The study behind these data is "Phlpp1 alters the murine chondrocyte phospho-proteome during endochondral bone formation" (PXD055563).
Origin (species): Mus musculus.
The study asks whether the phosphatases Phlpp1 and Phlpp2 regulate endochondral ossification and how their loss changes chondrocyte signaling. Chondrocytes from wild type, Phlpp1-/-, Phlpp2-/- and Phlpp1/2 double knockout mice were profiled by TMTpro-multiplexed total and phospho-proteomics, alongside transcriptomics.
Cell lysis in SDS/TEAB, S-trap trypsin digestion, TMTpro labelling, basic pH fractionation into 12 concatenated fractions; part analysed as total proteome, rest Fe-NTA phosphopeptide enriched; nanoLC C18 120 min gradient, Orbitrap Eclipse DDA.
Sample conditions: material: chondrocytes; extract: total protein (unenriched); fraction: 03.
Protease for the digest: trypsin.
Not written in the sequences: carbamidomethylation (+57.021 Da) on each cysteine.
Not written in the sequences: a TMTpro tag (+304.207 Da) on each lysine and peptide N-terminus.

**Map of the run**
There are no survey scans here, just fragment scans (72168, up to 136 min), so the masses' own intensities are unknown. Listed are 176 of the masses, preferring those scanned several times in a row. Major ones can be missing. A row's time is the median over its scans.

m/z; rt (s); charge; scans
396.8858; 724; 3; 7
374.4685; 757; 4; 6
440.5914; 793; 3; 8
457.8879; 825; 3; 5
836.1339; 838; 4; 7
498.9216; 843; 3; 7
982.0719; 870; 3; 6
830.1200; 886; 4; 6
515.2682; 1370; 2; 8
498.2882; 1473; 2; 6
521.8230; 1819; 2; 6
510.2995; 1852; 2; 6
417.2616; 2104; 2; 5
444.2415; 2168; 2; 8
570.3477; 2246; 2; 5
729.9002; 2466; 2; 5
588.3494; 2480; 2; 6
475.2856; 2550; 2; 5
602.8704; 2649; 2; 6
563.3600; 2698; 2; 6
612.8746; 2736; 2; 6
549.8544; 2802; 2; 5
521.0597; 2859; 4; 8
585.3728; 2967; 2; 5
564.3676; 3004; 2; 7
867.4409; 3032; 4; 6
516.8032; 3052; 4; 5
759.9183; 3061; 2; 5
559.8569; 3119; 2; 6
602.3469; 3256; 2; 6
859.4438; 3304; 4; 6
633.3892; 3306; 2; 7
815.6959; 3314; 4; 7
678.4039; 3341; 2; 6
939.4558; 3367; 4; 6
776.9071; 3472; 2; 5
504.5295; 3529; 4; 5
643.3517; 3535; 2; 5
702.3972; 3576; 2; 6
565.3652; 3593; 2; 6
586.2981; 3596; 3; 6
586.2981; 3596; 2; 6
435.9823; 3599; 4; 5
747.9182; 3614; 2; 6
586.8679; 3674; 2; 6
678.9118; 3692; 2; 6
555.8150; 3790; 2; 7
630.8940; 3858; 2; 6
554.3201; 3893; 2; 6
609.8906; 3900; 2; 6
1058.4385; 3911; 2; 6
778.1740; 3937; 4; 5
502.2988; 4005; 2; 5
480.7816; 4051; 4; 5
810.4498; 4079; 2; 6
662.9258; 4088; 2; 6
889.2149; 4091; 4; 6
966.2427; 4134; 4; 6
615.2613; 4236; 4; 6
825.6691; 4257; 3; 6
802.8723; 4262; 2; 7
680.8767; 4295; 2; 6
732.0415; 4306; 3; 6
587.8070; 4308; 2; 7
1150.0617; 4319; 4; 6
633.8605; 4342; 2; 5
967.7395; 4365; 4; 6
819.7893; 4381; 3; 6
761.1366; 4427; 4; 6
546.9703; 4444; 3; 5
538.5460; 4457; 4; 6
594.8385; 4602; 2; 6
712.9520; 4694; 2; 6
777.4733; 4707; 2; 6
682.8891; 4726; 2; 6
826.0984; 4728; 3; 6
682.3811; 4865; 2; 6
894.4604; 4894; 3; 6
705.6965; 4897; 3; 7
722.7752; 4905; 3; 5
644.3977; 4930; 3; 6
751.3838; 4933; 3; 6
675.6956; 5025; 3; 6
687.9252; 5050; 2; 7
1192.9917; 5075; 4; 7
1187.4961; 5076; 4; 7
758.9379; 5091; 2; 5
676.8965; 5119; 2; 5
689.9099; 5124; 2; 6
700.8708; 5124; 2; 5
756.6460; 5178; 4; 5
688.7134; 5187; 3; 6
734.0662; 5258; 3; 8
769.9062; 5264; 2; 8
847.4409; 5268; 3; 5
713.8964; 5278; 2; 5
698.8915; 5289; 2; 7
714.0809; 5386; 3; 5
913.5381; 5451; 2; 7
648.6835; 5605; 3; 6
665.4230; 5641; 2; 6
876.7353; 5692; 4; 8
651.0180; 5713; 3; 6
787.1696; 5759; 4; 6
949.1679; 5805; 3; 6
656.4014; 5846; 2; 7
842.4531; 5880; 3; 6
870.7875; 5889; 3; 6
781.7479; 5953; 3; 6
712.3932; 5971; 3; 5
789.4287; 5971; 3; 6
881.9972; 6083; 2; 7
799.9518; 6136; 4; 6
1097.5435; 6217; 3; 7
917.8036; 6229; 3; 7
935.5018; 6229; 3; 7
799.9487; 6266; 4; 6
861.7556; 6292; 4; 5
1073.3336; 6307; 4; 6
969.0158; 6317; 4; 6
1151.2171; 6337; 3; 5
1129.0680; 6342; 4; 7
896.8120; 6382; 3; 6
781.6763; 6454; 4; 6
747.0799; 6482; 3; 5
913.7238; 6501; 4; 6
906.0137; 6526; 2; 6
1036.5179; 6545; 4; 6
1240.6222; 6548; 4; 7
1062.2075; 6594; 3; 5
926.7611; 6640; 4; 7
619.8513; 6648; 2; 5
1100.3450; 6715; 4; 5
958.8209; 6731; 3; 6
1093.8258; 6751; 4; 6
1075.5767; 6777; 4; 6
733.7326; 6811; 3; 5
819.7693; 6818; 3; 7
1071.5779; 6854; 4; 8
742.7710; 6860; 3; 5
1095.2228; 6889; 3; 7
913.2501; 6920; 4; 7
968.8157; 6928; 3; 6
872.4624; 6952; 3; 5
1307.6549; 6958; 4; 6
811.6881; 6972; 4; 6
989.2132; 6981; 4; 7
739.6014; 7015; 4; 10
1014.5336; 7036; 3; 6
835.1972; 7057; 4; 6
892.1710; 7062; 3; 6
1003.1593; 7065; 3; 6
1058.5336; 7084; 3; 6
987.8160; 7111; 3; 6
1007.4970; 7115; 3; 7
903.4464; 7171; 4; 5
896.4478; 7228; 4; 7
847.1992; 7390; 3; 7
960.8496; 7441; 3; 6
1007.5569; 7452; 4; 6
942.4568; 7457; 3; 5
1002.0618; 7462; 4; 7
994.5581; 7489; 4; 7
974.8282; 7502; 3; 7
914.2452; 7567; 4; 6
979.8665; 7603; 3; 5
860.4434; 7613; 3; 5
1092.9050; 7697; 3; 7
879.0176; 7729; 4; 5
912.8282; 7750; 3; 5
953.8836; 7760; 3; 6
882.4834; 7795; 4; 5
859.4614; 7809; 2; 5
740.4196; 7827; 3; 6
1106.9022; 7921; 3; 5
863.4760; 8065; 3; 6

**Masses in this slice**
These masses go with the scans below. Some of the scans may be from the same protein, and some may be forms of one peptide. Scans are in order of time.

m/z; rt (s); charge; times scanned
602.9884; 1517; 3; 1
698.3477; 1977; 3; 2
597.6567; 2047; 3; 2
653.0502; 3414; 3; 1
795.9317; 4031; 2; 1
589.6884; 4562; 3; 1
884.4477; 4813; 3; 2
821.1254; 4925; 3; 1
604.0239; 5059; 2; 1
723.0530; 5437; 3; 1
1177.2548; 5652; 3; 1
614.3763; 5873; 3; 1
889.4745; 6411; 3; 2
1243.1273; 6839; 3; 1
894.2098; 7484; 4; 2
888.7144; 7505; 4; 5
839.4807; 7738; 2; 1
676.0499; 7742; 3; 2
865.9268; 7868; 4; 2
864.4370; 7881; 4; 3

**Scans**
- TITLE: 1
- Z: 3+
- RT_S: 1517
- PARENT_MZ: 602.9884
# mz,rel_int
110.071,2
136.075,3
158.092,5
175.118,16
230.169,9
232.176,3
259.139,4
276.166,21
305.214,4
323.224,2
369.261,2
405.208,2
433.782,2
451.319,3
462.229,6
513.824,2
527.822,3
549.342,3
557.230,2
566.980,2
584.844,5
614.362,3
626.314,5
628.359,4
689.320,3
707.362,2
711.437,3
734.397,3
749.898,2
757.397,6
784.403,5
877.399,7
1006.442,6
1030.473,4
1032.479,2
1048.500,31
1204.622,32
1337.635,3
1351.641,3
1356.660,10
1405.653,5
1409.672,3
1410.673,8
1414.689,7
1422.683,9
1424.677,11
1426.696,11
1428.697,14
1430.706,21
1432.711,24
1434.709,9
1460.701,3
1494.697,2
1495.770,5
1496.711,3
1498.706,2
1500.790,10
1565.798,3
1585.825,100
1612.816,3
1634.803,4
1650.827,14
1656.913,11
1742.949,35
Peptide candidates:
- KESTNSM[Oxidation]ETR (fairly confident, 90%)
Protein: Prefoldin subunit 3 (Vbp1, P61759)
Annotated peaks: 158.09 [y1-NH3] | 175.12 [y1] | 259.14 [y2-NH3] | 276.17 [y2] | 305.21 [tag ion] | 369.26 [b1^2] | 405.21 [y3] | 433.78 [b2^2] | 527.82 [b4^2] | 584.84 [b5^2] | 628.36 [b6^2] | 689.32 [y6-CH4SO] | 757.40 [b8-H2O^2] | 877.40 [y8-CH4SO] | 1006.44 [y9-CH4SO]

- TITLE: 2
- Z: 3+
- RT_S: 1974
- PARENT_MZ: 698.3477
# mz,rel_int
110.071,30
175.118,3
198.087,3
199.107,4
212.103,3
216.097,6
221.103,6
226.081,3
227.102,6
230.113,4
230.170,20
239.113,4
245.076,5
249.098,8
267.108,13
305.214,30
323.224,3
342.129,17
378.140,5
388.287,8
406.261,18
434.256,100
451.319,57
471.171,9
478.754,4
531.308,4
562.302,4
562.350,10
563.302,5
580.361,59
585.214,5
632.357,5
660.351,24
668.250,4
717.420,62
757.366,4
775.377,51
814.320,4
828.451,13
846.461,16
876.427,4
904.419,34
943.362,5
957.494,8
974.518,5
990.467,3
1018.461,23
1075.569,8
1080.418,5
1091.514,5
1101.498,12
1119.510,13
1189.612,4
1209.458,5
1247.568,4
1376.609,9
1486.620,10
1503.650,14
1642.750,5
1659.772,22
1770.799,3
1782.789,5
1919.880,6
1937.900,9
Peptide candidates:
- EPEDENTQEHEK (confident, 99%)
Protein: Nucleolar pre-ribosomal-associated protein 1 (Urb1, Q571H0)
Annotated peaks: 110.07 [imm(H)] | 198.09 [internal-NT-H2O] | 199.11 [internal-PE-CO] | 212.10 [internal-TQ-H2O] | 216.10 [internal-NT] | 227.10 [internal-PE] | 230.11 [internal-TQ] | 239.11 [internal-EH-CO] | 245.08 [internal-ED] | 249.10 [internal-EH-H2O] | 267.11 [internal-EH] | 305.21 [tag ion] | 342.13 [internal-PED] | 406.26 [a1] | 434.26 [b1] | 451.32 [y1] | 471.17 [internal-PEDE] | 478.75 [y5-H2O^2] | 531.31 [b2] | 562.35 [y2-H2O] | 580.36 [y2] | 585.21 [internal-PEDEN] | 632.36 [a3] | 660.35 [b3] | 717.42 [y3] | 757.37 [b4-H2O] | 775.38 [b4] | 828.45 [y4-H2O] | 846.46 [y4] | 876.43 [a5] | 904.42 [b5] | 957.49 [y5-NH3] | 974.52 [y5] | 990.47 [a6] | 1018.46 [b6] | 1075.57 [y6] | 1091.51 [a7] | 1101.50 [b7-H2O] | 1119.51 [b7] | 1189.61 [y7] | 1247.57 [b8] | 1376.61 [b9] | 1642.75 [y11-NH3] | 1659.77 [y11]

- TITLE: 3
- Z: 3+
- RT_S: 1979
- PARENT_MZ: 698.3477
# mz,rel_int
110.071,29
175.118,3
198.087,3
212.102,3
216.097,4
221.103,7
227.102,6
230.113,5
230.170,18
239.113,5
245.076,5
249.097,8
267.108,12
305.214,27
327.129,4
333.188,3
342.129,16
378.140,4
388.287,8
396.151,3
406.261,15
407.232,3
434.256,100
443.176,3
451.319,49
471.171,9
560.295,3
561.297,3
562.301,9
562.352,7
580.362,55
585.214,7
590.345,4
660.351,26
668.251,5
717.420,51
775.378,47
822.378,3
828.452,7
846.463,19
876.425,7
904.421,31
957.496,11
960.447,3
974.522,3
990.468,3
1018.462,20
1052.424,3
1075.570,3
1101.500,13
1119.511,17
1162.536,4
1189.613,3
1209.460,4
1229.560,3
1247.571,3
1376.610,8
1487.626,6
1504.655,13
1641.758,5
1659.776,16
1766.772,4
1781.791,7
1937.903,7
Same precursor as scan 2 and at about the same time. The peaks in common include that scan's y1, y2, y3, y4, y5, y6, y7 and y11.
Peptide candidates:
- EPEDENTQEHEK (confident, 99%)
Protein: Nucleolar pre-ribosomal-associated protein 1 (Urb1, Q571H0)
Annotated peaks: 110.07 [imm(H)] | 198.09 [internal-NT-H2O] | 212.10 [internal-TQ-H2O] | 216.10 [internal-NT] | 227.10 [internal-PE] | 230.11 [internal-TQ] | 239.11 [internal-EH-CO] | 245.08 [internal-ED] | 249.10 [internal-EH-H2O] | 267.11 [internal-EH] | 305.21 [tag ion] | 342.13 [internal-PED] | 378.14 [internal-EHE-H2O] | 396.15 [internal-EHE] | 406.26 [a1] | 434.26 [b1] | 451.32 [y1] | 471.17 [internal-PEDE] | 562.35 [y2-H2O] | 580.36 [y2] | 585.21 [internal-PEDEN] | 660.35 [b3] | 717.42 [y3] | 775.38 [b4] | 828.45 [y4-H2O] | 846.46 [y4] | 876.43 [a5] | 904.42 [b5] | 957.50 [y5-NH3] | 974.52 [y5] | 990.47 [a6] | 1018.46 [b6] | 1075.57 [y6] | 1101.50 [b7-H2O] | 1119.51 [b7] | 1189.61 [y7] | 1229.56 [b8-H2O] | 1247.57 [b8] | 1376.61 [b9] | 1641.76 [y11-H2O] | 1659.78 [y11]

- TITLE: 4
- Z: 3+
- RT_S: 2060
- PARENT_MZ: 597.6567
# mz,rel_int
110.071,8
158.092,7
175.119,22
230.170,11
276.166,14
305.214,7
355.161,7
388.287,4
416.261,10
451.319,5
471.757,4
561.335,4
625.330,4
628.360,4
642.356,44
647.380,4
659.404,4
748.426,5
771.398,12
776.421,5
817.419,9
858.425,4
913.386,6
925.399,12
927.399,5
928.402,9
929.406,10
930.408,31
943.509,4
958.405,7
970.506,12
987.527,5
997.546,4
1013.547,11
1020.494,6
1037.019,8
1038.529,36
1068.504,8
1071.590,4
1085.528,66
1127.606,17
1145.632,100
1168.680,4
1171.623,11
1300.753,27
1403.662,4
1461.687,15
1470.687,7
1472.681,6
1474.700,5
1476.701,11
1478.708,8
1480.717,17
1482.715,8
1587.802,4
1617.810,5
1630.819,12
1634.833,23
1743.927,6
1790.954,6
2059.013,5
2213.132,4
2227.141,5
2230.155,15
Compared with scan 1, this peptide measures about 16.00 Da lighter. Shared peaks include scan 1's b6^2, y1 and y2.
Peptide candidates:
- KESTNSMETR (fairly confident, 90%)
Protein: Prefoldin subunit 3 (Vbp1, P61759)
Annotated peaks: 158.09 [y1-NH3] | 175.12 [y1] | 276.17 [y2] | 305.21 [tag ion] | 628.36 [b6^2] | 925.40 [y8] | 1168.68 [b5] | 1790.95 [prec]
Probable second peptide in the scan: RGEEGHDPKEPEQLR [z=4] - 416.26 [y3] | 642.36 [y5] | 647.38 [b3] | 771.40 [y6] | 776.42 [b4] | 970.51 [b6] | 1085.53 [b7] | 1300.75 [y8] | 1743.93 [b10]

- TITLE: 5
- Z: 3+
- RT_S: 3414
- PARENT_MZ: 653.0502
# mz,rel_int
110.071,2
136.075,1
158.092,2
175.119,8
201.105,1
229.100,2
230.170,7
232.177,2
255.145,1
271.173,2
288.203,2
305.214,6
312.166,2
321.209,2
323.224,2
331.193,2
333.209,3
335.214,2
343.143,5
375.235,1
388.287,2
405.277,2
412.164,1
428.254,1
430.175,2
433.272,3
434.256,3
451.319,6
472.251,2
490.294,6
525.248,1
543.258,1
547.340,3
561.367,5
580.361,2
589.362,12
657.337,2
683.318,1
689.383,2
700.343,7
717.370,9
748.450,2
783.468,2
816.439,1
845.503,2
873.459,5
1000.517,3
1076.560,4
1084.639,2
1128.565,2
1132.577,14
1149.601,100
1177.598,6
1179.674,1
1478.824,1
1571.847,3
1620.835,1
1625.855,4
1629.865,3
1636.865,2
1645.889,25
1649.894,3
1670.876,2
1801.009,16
Peptide candidates:
- ELPRPGASPPAEK (fairly confident, 90%)
Protein: GTP cyclohydrolase 1 (Gch1, Q05915)
Annotated peaks: 305.21 [tag ion] | 434.26 [b1] | 451.32 [y1] | 547.34 [b2] | 580.36 [y2] | 748.45 [y4] | 783.47 [b4-NH3] | 845.50 [y5]
Probable second peptide in the scan: QGVPMNSLR [z=2] - 175.12 [y1] | 288.20 [y2] | 375.24 [y3] | 490.29 [b2] | 589.36 [b3] | 717.37 [y6] | 816.44 [y7] | 873.46 [y8]

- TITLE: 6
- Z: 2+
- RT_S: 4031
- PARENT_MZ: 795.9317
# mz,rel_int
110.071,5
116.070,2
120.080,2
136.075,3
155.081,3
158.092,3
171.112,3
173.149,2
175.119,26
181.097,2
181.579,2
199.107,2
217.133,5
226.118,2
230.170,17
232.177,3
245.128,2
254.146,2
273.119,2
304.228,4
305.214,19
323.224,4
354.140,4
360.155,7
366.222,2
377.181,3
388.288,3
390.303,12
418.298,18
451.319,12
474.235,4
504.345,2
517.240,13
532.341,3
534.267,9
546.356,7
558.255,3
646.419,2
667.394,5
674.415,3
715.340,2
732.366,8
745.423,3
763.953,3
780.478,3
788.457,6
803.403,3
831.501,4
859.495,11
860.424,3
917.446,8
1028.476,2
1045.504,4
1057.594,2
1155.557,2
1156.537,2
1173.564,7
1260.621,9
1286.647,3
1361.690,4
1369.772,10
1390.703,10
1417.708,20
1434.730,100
Peptide candidates:
- LQQGGAPTPFDR (confident, 99%)
Protein: ATP-dependent 6-phosphofructokinase, liver type (Pfkl, P12382)
Annotated peaks: 120.08 [imm(F)] | 158.09 [y1-NH3] | 175.12 [y1] | 226.12 [internal-GAP] | 273.12 [y2-NH3] | 305.21 [tag ion] | 360.16 [internal-PFD] | 390.30 [a1] | 418.30 [b1] | 517.24 [y4-NH3] | 534.27 [y4] | 546.36 [b2] | 558.26 [internal-PTPFD] | 646.42 [a3] | 674.42 [b3] | 715.34 [y6-NH3] | 732.37 [y6] | 788.46 [b5] | 803.40 [y7] | 831.50 [a6] | 859.50 [b6] | 860.42 [y8] | 917.45 [y9] | 1028.48 [y10-NH3] | 1045.50 [y10] | 1057.59 [b8] | 1155.56 [y11-H2O] | 1156.54 [y11-NH3] | 1173.56 [y11]

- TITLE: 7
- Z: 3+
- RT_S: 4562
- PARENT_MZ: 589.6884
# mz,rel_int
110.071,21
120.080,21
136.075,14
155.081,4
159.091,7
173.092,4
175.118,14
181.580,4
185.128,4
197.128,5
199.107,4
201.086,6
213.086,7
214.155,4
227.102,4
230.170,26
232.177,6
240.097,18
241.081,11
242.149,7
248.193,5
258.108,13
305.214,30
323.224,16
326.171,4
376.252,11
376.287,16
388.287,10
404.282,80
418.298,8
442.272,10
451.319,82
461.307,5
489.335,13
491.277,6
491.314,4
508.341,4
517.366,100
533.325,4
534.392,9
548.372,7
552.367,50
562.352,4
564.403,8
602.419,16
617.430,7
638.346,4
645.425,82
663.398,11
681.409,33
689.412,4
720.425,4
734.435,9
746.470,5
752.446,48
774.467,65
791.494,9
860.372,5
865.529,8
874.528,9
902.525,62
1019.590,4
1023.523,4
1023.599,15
Peptide candidates:
- VLQEQIAETK (confident, 99%)
Protein: GRIP and coiled-coil domain-containing protein 1 (Gcc1, Q9D4H2)
Annotated peaks: 173.09 [internal-AE-CO] | 185.13 [internal-IA] | 201.09 [internal-AE] | 214.16 [internal-LQ-CO] | 240.10 [internal-QE-H2O] | 242.15 [internal-LQ] | 258.11 [internal-QE] | 305.21 [tag ion] | 376.29 [a1] | 404.28 [b1] | 451.32 [y1] | 517.37 [b2] | 552.37 [y2] | 617.43 [a3] | 645.43 [b3] | 663.40 [y3-H2O] | 681.41 [y3] | 734.44 [y4-H2O] | 746.47 [a4] | 752.45 [y4] | 774.47 [b4] | 865.53 [y5] | 874.53 [a5] | 902.53 [b5]

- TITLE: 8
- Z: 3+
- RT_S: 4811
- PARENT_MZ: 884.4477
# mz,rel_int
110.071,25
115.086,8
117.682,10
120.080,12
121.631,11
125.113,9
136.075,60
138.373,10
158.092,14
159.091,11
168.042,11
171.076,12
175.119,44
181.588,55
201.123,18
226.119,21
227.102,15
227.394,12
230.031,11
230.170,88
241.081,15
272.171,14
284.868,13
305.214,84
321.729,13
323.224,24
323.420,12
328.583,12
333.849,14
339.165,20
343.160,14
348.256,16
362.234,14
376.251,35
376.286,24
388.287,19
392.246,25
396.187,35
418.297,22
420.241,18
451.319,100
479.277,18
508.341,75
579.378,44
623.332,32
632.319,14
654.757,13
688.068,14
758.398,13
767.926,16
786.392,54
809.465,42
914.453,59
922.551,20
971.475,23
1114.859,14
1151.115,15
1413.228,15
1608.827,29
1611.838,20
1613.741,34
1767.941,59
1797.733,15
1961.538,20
Peptide candidates:
- SSSGYQGETDLNDAITEAGK (confident, 99%)
Protein: Sorting nexin-9 (Snx9, Q91VH2)
Annotated peaks: 136.08 [imm(Y)] | 305.21 [tag ion] | 343.16 [internal-DLN] | 392.25 [b1] | 451.32 [y1] | 479.28 [b2] | 508.34 [y2] | 579.38 [y3] | 623.33 [b4] | 758.40 [a5] | 786.39 [b5] | 809.47 [y5] | 914.45 [b6] | 922.55 [y6] | 971.48 [b7]

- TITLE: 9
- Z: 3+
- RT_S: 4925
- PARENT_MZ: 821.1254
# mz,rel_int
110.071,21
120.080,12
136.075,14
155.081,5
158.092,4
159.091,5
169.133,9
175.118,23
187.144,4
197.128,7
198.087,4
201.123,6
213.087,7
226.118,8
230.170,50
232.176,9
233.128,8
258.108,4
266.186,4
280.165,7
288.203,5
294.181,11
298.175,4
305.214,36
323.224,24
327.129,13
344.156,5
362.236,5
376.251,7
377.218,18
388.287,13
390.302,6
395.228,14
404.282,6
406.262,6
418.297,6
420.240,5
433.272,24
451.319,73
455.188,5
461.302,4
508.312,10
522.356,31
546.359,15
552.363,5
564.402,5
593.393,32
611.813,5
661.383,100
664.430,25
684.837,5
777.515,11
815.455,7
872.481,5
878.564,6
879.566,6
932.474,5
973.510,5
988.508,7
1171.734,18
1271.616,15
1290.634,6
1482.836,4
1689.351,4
Peptide candidates:
- QLDPGGDQSSPPVTLAAAK picked at isotope +1 (confident, 99%)
Protein: Integrin alpha-3 (Itga3, Q62470)
Annotated peaks: 155.08 [internal-PG] | 169.13 [internal-PV-CO] | 197.13 [internal-PV] | 201.12 [internal-VT] | 213.09 [internal-DP] | 280.17 [internal-PVT-H2O] | 294.18 [internal-PPV] | 298.18 [internal-PVT] | 305.21 [tag ion] | 327.13 [internal-DPGG] | 395.23 [internal-PPVT] | 433.27 [b1] | 451.32 [y1] | 455.19 [internal-PGGDQ] | 508.31 [internal-PPVTL] | 522.36 [y2] | 546.36 [b2] | 593.39 [y3] | 661.38 [b3] | 664.43 [y4] | 777.52 [y5] | 815.46 [b5] | 872.48 [b6] | 878.56 [y6] | 879.57 [y6+i] | 1171.73 [y9] | 1271.62 [b10-H2O]

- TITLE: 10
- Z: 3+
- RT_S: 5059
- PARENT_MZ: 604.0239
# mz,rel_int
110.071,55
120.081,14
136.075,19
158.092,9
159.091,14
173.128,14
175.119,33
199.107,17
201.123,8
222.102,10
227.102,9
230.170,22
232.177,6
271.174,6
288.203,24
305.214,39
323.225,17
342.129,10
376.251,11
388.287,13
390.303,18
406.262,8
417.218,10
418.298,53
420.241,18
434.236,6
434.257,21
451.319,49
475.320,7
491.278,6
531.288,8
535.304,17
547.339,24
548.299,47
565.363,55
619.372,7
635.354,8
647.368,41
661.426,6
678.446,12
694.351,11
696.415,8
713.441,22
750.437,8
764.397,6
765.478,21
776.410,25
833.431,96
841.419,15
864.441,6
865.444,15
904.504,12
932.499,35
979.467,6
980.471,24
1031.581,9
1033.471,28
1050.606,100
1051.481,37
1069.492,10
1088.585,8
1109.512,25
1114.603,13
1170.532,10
Peptide candidates:
- DQVEGVLSINK (confident, 99%)
Protein: DnaJ homolog subfamily B member 14 (Dnajb14, Q149L6)
Annotated peaks: 305.21 [tag ion] | 420.24 [b1] | 451.32 [y1] | 548.30 [b2] | 565.36 [y2] | 619.37 [a3] | 647.37 [b3] | 661.43 [y3-NH3] | 678.45 [y3] | 765.48 [y4] | 776.41 [b4] | 833.43 [b5] | 904.50 [a6] | 932.50 [b6] | 1114.60 [b8-H2O]

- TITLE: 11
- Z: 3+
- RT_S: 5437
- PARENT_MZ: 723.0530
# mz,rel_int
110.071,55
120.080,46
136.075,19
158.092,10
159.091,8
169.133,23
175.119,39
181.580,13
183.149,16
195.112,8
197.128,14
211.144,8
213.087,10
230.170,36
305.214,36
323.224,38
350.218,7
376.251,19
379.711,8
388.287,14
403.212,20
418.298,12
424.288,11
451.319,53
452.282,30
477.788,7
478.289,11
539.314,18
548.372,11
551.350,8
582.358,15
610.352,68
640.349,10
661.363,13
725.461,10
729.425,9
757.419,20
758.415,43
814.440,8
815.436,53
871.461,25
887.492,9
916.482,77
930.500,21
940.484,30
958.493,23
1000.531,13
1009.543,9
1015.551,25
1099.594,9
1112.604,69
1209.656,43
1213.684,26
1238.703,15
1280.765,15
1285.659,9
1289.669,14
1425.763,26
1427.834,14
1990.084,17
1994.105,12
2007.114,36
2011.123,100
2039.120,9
Peptide candidates:
- FSAFGGSPPVTGPGSASALR (confident, 99%)
Protein: DNA-directed RNA polymerase I subunit RPA34 (Polr1g, Q76KJ5)
Annotated peaks: 120.08 [imm(F)] | 158.09 [y1-NH3] | 169.13 [internal-PV-CO] | 175.12 [y1] | 195.11 [internal-PP] | 197.13 [internal-PV] | 305.21 [tag ion] | 379.71 [y8^2] | 424.29 [a1] | 452.28 [b1] | 539.31 [b2] | 582.36 [a3] | 610.35 [b3] | 661.36 [y7] | 729.43 [a4] | 757.42 [b4] | 758.42 [y8] | 814.44 [b5] | 815.44 [y9] | 871.46 [b6] | 916.48 [y10] | 930.50 [a7] | 940.48 [b7-H2O] | 958.49 [b7] | 1015.55 [y11] | 1112.60 [y12] | 1209.66 [y13]

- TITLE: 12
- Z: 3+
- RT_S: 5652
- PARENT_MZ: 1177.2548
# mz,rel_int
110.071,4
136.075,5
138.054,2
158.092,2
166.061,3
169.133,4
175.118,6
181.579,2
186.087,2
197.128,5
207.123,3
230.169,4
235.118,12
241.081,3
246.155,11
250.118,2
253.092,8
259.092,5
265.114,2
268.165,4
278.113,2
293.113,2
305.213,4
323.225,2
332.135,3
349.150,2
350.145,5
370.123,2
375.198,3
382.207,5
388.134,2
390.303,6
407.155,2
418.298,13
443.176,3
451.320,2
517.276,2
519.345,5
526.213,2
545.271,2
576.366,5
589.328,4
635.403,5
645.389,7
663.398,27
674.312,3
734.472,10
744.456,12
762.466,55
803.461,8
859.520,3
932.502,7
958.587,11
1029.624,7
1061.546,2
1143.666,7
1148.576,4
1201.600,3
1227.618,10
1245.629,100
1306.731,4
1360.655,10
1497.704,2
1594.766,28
Peptide candidates:
- LTGSVPVANYEEEELPHDPSEETLTIEAR (confident, 99%)
Protein: Selenoprotein N (Selenon, D3Z2R5)
Annotated peaks: 110.07 [imm(H)] | 136.08 [imm(Y)] | 158.09 [y1-NH3] | 169.13 [internal-VP-CO] | 175.12 [y1] | 186.09 [internal-AN] | 197.13 [internal-VP] | 207.12 [internal-PH-CO] | 235.12 [internal-PH] | 241.08 [internal-EE-H2O] | 246.16 [y2] | 250.12 [internal-NY-CO] | 253.09 [internal-HD] | 259.09 [internal-EE] | 268.17 [internal-PVA] | 278.11 [internal-NY] | 293.11 [internal-YE] | 305.21 [tag ion] | 349.15 [internal-ANY] | 350.15 [internal-PHD] | 370.12 [internal-EEE-H2O] | 375.20 [y3] | 382.21 [internal-PVAN] | 388.13 [internal-EEE] | 390.30 [a1] | 407.16 [internal-NYE] | 418.30 [b1] | 443.18 [internal-PSEE] | 519.35 [b2] | 545.27 [internal-PVANY] | 576.37 [b3] | 589.33 [y5] | 635.40 [a4] | 645.39 [b4-H2O] | 663.40 [b4] | 674.31 [internal-PVANYE] | 734.47 [a5] | 744.46 [b5-H2O] | 762.47 [b5] | 803.46 [y7] | 859.52 [b6] | 932.50 [y8] | 958.59 [b7] | 1029.62 [b8] | 1061.55 [y9] | 1143.67 [b9] | 1148.58 [y10] | 1227.62 [y11-H2O] | 1245.63 [y11] | 1306.73 [b10] | 1360.66 [y12] | 1497.70 [y13] | 1594.77 [y14]

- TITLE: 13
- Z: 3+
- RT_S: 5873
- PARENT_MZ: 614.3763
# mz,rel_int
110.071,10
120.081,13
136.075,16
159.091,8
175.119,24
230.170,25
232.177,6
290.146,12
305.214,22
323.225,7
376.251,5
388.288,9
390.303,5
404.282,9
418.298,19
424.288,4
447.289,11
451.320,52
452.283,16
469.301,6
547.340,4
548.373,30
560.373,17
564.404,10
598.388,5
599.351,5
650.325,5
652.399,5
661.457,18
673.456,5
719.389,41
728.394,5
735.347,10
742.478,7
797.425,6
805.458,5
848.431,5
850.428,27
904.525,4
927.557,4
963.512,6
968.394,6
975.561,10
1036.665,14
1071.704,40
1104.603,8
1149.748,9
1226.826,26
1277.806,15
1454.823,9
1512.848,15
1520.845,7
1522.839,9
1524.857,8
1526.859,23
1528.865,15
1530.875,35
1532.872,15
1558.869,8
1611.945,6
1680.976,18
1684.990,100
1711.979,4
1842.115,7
Peptide candidates:
- KEAVIQFLER (fairly confident, 90%)
Protein: Nucleolar pre-ribosomal-associated protein 1 (Urb1, Q571H0)
Annotated peaks: 120.08 [imm(F)] | 175.12 [y1] | 305.21 [tag ion] | 469.30 [b3^2] | 805.46 [y6] | 904.53 [y7] | 975.56 [y8] | 1036.67 [b4] | 1104.60 [y9] | 1149.75 [b5] | 1277.81 [b6]

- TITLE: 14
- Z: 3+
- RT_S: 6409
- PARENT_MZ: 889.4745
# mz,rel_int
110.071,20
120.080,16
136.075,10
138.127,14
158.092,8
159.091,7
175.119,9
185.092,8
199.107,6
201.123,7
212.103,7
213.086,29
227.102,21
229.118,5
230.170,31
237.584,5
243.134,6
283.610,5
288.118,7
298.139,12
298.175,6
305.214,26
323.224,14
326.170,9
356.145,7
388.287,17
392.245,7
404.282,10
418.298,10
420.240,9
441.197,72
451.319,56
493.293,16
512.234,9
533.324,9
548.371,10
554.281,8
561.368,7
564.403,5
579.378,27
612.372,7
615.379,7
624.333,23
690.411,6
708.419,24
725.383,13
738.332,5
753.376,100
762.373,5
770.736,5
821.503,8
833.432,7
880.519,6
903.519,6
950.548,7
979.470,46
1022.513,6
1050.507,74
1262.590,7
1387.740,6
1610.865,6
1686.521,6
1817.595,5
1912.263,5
Peptide candidates:
- STMEPEAPDLDLIEIEQK (confident, 99%)
Protein: Sorting nexin-9 (Snx9, Q91VH2)
Annotated peaks: 185.09 [internal-PD-CO] | 199.11 [internal-EP-CO] | 201.12 [internal-DL-CO] | 213.09 [internal-PD] | 227.10 [internal-EP] | 229.12 [internal-DL] | 243.13 [internal-IE] | 298.14 [internal-PEA] | 305.21 [tag ion] | 326.17 [internal-PDL] | 356.15 [internal-EPE] | 392.25 [b1] | 441.20 [internal-PDLD] | 451.32 [y1] | 493.29 [b2] | 554.28 [internal-PDLDL] | 561.37 [y2-H2O] | 579.38 [y2] | 624.33 [b3] | 690.41 [y3-H2O] | 708.42 [y3] | 725.38 [a4] | 753.38 [b4] | 821.50 [y4] | 950.55 [y5] | 979.47 [b6] | 1022.51 [a7] | 1050.51 [b7] | 1262.59 [b9]

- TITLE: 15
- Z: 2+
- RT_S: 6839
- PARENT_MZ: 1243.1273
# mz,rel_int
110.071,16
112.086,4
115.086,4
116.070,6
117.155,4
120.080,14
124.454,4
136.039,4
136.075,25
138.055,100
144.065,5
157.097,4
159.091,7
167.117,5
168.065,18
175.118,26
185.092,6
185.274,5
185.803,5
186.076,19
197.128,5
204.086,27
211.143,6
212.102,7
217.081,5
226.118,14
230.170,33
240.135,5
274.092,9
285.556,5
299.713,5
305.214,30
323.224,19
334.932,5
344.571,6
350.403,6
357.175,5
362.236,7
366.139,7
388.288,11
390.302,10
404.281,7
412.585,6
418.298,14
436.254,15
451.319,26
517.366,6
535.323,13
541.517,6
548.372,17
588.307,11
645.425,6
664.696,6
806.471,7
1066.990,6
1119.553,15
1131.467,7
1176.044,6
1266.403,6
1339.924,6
Peptide candidates: no confident match

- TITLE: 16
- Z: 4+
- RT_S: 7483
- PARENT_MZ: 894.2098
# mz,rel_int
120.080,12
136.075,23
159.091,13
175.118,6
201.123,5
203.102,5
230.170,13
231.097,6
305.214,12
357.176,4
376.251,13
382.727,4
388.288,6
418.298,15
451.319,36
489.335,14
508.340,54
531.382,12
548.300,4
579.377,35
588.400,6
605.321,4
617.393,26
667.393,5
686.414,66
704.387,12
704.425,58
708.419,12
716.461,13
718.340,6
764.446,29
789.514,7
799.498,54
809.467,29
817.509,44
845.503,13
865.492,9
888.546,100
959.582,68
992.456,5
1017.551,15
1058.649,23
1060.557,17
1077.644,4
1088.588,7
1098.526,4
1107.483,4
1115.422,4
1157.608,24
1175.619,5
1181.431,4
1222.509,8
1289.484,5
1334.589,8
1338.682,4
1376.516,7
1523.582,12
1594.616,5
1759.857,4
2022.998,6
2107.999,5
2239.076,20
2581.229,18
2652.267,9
Against scan 8, the neutral mass is about 922.49 Da heavier. The peaks in common include that scan's y1, y2, y3 and y5.
Peptide candidates:
- ALQSLAAVFSSSGYQGETDLNDAITEAGK + a sodium ion in place of a proton (+21.982 Da) (site open) (fairly confident, 90%)
Protein: Sorting nexin-9 (Snx9, Q91VH2)
Annotated peaks: 120.08 [imm(F)] | 136.08 [imm(Y)] | 201.12 [internal-SL] | 203.10 [internal-TE-CO] | 231.10 [internal-TE] | 305.21 [tag ion] | 376.25 [b1] | 451.32 [y1] | 489.34 [b2] | 508.34 [y2] | 579.38 [y3] | 617.39 [b3] | 686.41 [b4-H2O] | 704.43 [b4] | 708.42 [y4] | 789.51 [a5] | 799.50 [b5-H2O] | 809.47 [y5] | 817.51 [b5] | 888.55 [b6] | 959.58 [b7] | 1058.65 [b8] | 1759.86 [y14] | 2023.00 [b17] | 2108.00 [y17] | 2239.08 [b19] | 2581.23 [b22] | 2652.27 [b23]

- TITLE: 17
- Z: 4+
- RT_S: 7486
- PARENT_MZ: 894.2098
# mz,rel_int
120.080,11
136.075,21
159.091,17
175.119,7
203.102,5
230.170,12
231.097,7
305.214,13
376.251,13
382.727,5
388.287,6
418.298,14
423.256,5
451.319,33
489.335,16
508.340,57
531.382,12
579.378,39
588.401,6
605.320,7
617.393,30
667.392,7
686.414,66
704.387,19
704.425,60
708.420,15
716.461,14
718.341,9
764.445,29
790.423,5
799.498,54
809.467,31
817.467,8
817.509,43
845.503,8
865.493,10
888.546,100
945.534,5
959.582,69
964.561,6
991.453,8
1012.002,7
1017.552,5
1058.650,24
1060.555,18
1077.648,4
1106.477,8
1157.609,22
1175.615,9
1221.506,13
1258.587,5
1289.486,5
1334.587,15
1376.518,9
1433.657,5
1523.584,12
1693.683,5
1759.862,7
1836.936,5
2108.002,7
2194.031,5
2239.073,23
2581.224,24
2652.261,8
The same precursor as scan 16 and at about the same time. Shared peaks include scan 16's b23, y1, y2, y3, y4, y5, y14 and y17.
Peptide candidates:
- ALQSLAAVFSSSGYQGETDLNDAITEAGK plus a sodium ion in place of a proton (+21.982 Da), site not determined (fairly confident, 90%)
Protein: Sorting nexin-9 (Snx9, Q91VH2)
Annotated peaks: 120.08 [imm(F)] | 136.08 [imm(Y)] | 203.10 [internal-TE-CO] | 231.10 [internal-TE] | 305.21 [tag ion] | 376.25 [b1] | 451.32 [y1] | 489.34 [b2] | 508.34 [y2] | 579.38 [y3] | 617.39 [b3] | 686.41 [b4-H2O] | 704.43 [b4] | 708.42 [y4] | 799.50 [b5-H2O] | 809.47 [y5] | 817.51 [b5] | 888.55 [b6] | 959.58 [b7] | 1058.65 [b8] | 1258.59 [y21^2] | 1759.86 [y14] | 2108.00 [y17] | 2239.07 [b19] | 2581.22 [b22] | 2652.26 [b23]

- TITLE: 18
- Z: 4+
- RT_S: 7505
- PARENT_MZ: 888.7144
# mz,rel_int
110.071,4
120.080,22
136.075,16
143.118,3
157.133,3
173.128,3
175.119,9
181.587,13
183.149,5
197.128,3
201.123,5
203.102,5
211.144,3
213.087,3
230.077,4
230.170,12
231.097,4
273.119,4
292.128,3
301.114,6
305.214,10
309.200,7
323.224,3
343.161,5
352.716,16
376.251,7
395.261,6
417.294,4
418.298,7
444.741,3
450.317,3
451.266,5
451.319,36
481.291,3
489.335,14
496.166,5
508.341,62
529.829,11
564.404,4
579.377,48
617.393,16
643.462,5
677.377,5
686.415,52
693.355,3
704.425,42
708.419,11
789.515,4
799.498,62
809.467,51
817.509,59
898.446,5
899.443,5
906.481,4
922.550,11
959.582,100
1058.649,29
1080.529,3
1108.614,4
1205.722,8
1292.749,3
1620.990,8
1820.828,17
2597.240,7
Relative to scan 16, the neutral mass is about 21.98 Da lighter. Recurring here: that scan's b5, b7, b8, y1, y2, y3, y4 and y5.
Peptide candidates:
- ALQSLAAVFSSSGYQGETDLNDAITEAGK (confident, 99%)
Protein: Sorting nexin-9 (Snx9, Q91VH2)
Annotated peaks: 120.08 [imm(F)] | 136.08 [imm(Y)] | 173.13 [internal-SL-CO] | 201.12 [internal-SL] | 203.10 [internal-ET-CO] | 213.09 [internal-ET-H2O] | 230.08 [internal-ND] | 231.10 [internal-ET] | 292.13 [internal-YQ] | 301.11 [internal-NDA] | 305.21 [tag ion] | 343.16 [internal-DLN] | 376.25 [b1] | 451.32 [y1] | 489.34 [b2] | 508.34 [y2] | 579.38 [y3] | 617.39 [b3] | 686.42 [b4-H2O] | 704.43 [b4] | 708.42 [y4] | 789.52 [a5] | 799.50 [b5-H2O] | 809.47 [y5] | 817.51 [b5] | 922.55 [y6] | 959.58 [b7] | 1058.65 [b8] | 1108.61 [y8] | 1205.72 [b9] | 1292.75 [b10]

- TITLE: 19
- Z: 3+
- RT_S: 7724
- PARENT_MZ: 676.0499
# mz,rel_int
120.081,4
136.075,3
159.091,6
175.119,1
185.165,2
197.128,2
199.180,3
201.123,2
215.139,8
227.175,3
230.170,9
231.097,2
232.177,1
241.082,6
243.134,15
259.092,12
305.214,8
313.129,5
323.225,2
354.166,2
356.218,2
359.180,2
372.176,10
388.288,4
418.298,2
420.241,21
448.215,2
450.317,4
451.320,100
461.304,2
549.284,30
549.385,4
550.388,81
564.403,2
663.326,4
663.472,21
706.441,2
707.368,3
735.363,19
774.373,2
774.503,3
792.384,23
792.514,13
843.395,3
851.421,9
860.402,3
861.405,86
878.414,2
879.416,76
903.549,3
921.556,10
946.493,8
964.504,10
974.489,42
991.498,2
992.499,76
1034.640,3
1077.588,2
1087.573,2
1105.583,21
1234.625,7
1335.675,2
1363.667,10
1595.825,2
Peptide candidates:
- N[Deamidated]EWGSLLEELVK (confident, 99%)
Protein: ATP-dependent 6-phosphofructokinase, liver type (Pfkl, P12382)
Annotated peaks: 159.09 [imm(W)] | 199.18 [internal-LL-CO] | 201.12 [internal-SL] | 215.14 [internal-LE-CO] | 227.18 [internal-LL] | 231.10 [internal-EE-CO] | 241.08 [internal-EE-H2O] | 243.13 [internal-LE] | 259.09 [internal-EE] | 305.21 [tag ion] | 354.17 [internal-LEE-H2O] | 356.22 [internal-LLE] | 372.18 [internal-LEE] | 420.24 [b1] | 451.32 [y1] | 549.28 [b2] | 550.39 [y2] | 663.47 [y3] | 707.37 [a3] | 735.36 [b3] | 774.37 [b4-H2O] | 774.50 [y4-H2O] | 792.38 [b4] | 792.51 [y4] | 851.42 [a5] | 861.41 [b5-H2O] | 879.42 [b5] | 903.55 [y5-H2O] | 921.56 [y5] | 964.50 [a6] | 974.49 [b6-H2O] | 992.50 [b6] | 1034.64 [y6] | 1077.59 [a7] | 1087.57 [b7-H2O] | 1105.58 [b7] | 1234.63 [b8] | 1335.68 [a9] | 1363.67 [b9]

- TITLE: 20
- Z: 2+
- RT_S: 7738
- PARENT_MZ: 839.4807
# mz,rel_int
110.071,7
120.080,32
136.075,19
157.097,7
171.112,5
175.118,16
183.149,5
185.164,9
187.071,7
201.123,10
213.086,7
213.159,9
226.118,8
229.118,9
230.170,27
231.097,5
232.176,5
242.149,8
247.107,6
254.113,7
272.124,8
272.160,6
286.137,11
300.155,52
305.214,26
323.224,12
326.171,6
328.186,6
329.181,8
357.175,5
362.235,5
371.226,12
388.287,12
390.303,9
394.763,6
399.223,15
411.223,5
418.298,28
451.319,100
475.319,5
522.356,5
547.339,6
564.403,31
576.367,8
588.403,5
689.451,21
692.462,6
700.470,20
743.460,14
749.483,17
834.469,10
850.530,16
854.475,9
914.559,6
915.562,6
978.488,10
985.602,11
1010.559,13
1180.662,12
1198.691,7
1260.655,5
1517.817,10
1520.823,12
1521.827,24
Peptide candidates:
- LCDAVDVLLSLR (fairly confident, 90%)
Protein: Lanosterol synthase (Lss, Q8BLN5)
Annotated peaks: 175.12 [y1] | 305.21 [tag ion] | 390.30 [a1] | 418.30 [b1] | 700.47 [y6] | 914.56 [y8] | 915.56 [y8+i] | 978.49 [b6] | 985.60 [y9] | 1260.66 [y11]

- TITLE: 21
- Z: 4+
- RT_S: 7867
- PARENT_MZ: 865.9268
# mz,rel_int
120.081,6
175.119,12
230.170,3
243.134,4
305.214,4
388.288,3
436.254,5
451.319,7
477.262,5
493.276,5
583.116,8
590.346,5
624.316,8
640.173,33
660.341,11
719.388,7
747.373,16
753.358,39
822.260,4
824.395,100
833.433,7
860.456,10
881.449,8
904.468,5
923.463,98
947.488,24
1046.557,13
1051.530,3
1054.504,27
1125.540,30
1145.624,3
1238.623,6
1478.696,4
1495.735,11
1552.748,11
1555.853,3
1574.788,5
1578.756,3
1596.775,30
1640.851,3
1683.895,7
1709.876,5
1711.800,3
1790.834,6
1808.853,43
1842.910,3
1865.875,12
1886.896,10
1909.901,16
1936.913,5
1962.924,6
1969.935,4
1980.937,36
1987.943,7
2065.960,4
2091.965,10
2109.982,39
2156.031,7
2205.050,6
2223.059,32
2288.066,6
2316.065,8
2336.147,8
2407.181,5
Peptide candidates:
- MGMEAVMALLEATPDTPACVVSLSGNQSVR with a sodium ion in place of a proton (+21.982 Da); the site is not settled (fairly confident, 90%)
Protein: ATP-dependent 6-phosphofructokinase, liver type (Pfkl, P12382)
Annotated peaks: 175.12 [y1] | 243.13 [internal-LE] | 305.21 [tag ion] | 436.25 [b1] | 493.28 [b2] | 624.32 [b3] | 660.34 [y6] | 747.37 [y7] | 753.36 [b4] | 824.40 [b5] | 860.46 [y8] | 923.46 [b6] | 947.49 [y9] | 1046.56 [y10] | 1054.50 [b7] | 1125.54 [b8] | 1145.62 [y11] | 1238.62 [b9] | 1574.79 [y15] | 1711.80 [y16] | 1790.83 [y17-H2O] | 1808.85 [y17] | 1886.90 [b15] | 1909.90 [y18] | 1962.92 [y19-H2O] | 1969.94 [b16-H2O] | 1980.94 [y19] | 1987.94 [b16] | 2091.97 [y20-H2O] | 2109.98 [y20] | 2156.03 [b18] | 2205.05 [y21-H2O] | 2223.06 [y21] | 2288.07 [a19] | 2316.07 [b19] | 2336.15 [y22] | 2407.18 [y23]

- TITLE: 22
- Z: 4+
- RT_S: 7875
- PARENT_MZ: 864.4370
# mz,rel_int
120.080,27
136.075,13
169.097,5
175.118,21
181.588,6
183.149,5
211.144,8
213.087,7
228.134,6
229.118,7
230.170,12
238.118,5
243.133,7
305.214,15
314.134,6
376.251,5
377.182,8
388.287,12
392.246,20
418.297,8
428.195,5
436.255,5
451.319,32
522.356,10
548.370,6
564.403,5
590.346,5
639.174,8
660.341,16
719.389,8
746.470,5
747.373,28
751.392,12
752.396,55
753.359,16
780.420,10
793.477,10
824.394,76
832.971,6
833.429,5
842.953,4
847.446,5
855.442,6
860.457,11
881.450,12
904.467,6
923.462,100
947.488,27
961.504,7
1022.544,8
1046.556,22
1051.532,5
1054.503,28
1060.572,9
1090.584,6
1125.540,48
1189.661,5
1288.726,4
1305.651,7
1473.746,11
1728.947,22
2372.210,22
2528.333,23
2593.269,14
Relative to scan 21, this peptide measures about 5.96 Da lighter. Shared peaks include scan 21's b7, b8, y1, y6, y7, y8, y9 and y10.
Peptide candidates:
- MGMEAVMALLEATP[Oxidation]DTPACVVSLSGNQSVR (leaning, 80%)
- MGMEAVMALLEATPDTP[Oxidation]ACVVSLSGNQSVR (doubtful, 10%)
Localization is not certain.
Protein: ATP-dependent 6-phosphofructokinase, liver type (Pfkl, P12382)
Annotated peaks for the first candidate: 169.10 [internal-PA] | 175.12 [y1] | 243.13 [internal-LE] | 305.21 [tag ion] | 314.13 [internal-DTP] | 428.20 [internal-PACV] | 436.26 [b1] | 660.34 [y6] | 747.37 [y7] | 753.36 [b4] | 824.39 [b5] | 860.46 [y8] | 923.46 [b6] | 947.49 [y9] | 1046.56 [y10] | 1054.50 [b7] | 1125.54 [b8] | 1305.65 [y12] | 1473.75 [y14]

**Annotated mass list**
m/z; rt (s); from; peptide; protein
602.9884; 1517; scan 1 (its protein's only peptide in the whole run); KESTNSM[Oxidation]ETR; Vbp1 (rests on one peptide)
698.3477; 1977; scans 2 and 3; EPEDENTQEHEK; Urb1
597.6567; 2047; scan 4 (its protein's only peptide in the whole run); KESTNSMETR; Vbp1 (rests on one peptide)
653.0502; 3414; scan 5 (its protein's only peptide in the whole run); ELPRPGASPPAEK; Gch1 (rests on one peptide)
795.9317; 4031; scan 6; LQQGGAPTPFDR; Pfkl
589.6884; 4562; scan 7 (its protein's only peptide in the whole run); VLQEQIAETK; Gcc1 (rests on one peptide)
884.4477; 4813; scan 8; SSSGYQGETDLNDAITEAGK; Snx9
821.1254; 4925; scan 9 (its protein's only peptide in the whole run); QLDPGGDQSSPPVTLAAAK picked at isotope +1; Itga3 (rests on one peptide)
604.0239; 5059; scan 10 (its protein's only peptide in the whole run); DQVEGVLSINK; Dnajb14 (rests on one peptide)
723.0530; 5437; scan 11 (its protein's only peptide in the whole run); FSAFGGSPPVTGPGSASALR; Polr1g (rests on one peptide)
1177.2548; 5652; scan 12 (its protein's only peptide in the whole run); LTGSVPVANYEEEELPHDPSEETLTIEAR; Selenon (rests on one peptide)
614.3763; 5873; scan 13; KEAVIQFLER; Urb1
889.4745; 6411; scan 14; STMEPEAPDLDLIEIEQK; Snx9
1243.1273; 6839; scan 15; unlabelled; -
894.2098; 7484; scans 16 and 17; ALQSLAAVFSSSGYQGETDLNDAITEAGK with a sodium ion in place of a proton (+21.982 Da); the site is not settled; Snx9
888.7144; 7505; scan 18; ALQSLAAVFSSSGYQGETDLNDAITEAGK; Snx9
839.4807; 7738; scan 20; LCDAVDVLLSLR; Lss
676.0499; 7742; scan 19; N[Deamidated]EWGSLLEELVK; Pfkl
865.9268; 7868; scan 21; MGMEAVMALLEATPDTPACVVSLSGNQSVR with a sodium ion in place of a proton (+21.982 Da) (unlocalised); Pfkl
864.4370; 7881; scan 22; MGMEAVMALLEATP[Oxidation]DTPACVVSLSGNQSVR (site uncertain); Pfkl

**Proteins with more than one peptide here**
- Scans 2, 3 and 13: 2 peptides of Nucleolar pre-ribosomal-associated protein 1 (Urb1, Q571H0). These scans cover residues 693-702 and 1395-1406 of its 2274 residues.
- Scans 6, 19, 21 and 22: 3 peptides of ATP-dependent 6-phosphofructokinase, liver type (Pfkl, P12382). These scans cover residues 130-141, 316-345 and 661-672 of its 780 residues.
- Scans 8, 14, 16, 17 and 18: 3 peptides of Sorting nexin-9 (Snx9, Q91VH2). These scans cover residues 381-398 and 441-469 of its 595 residues.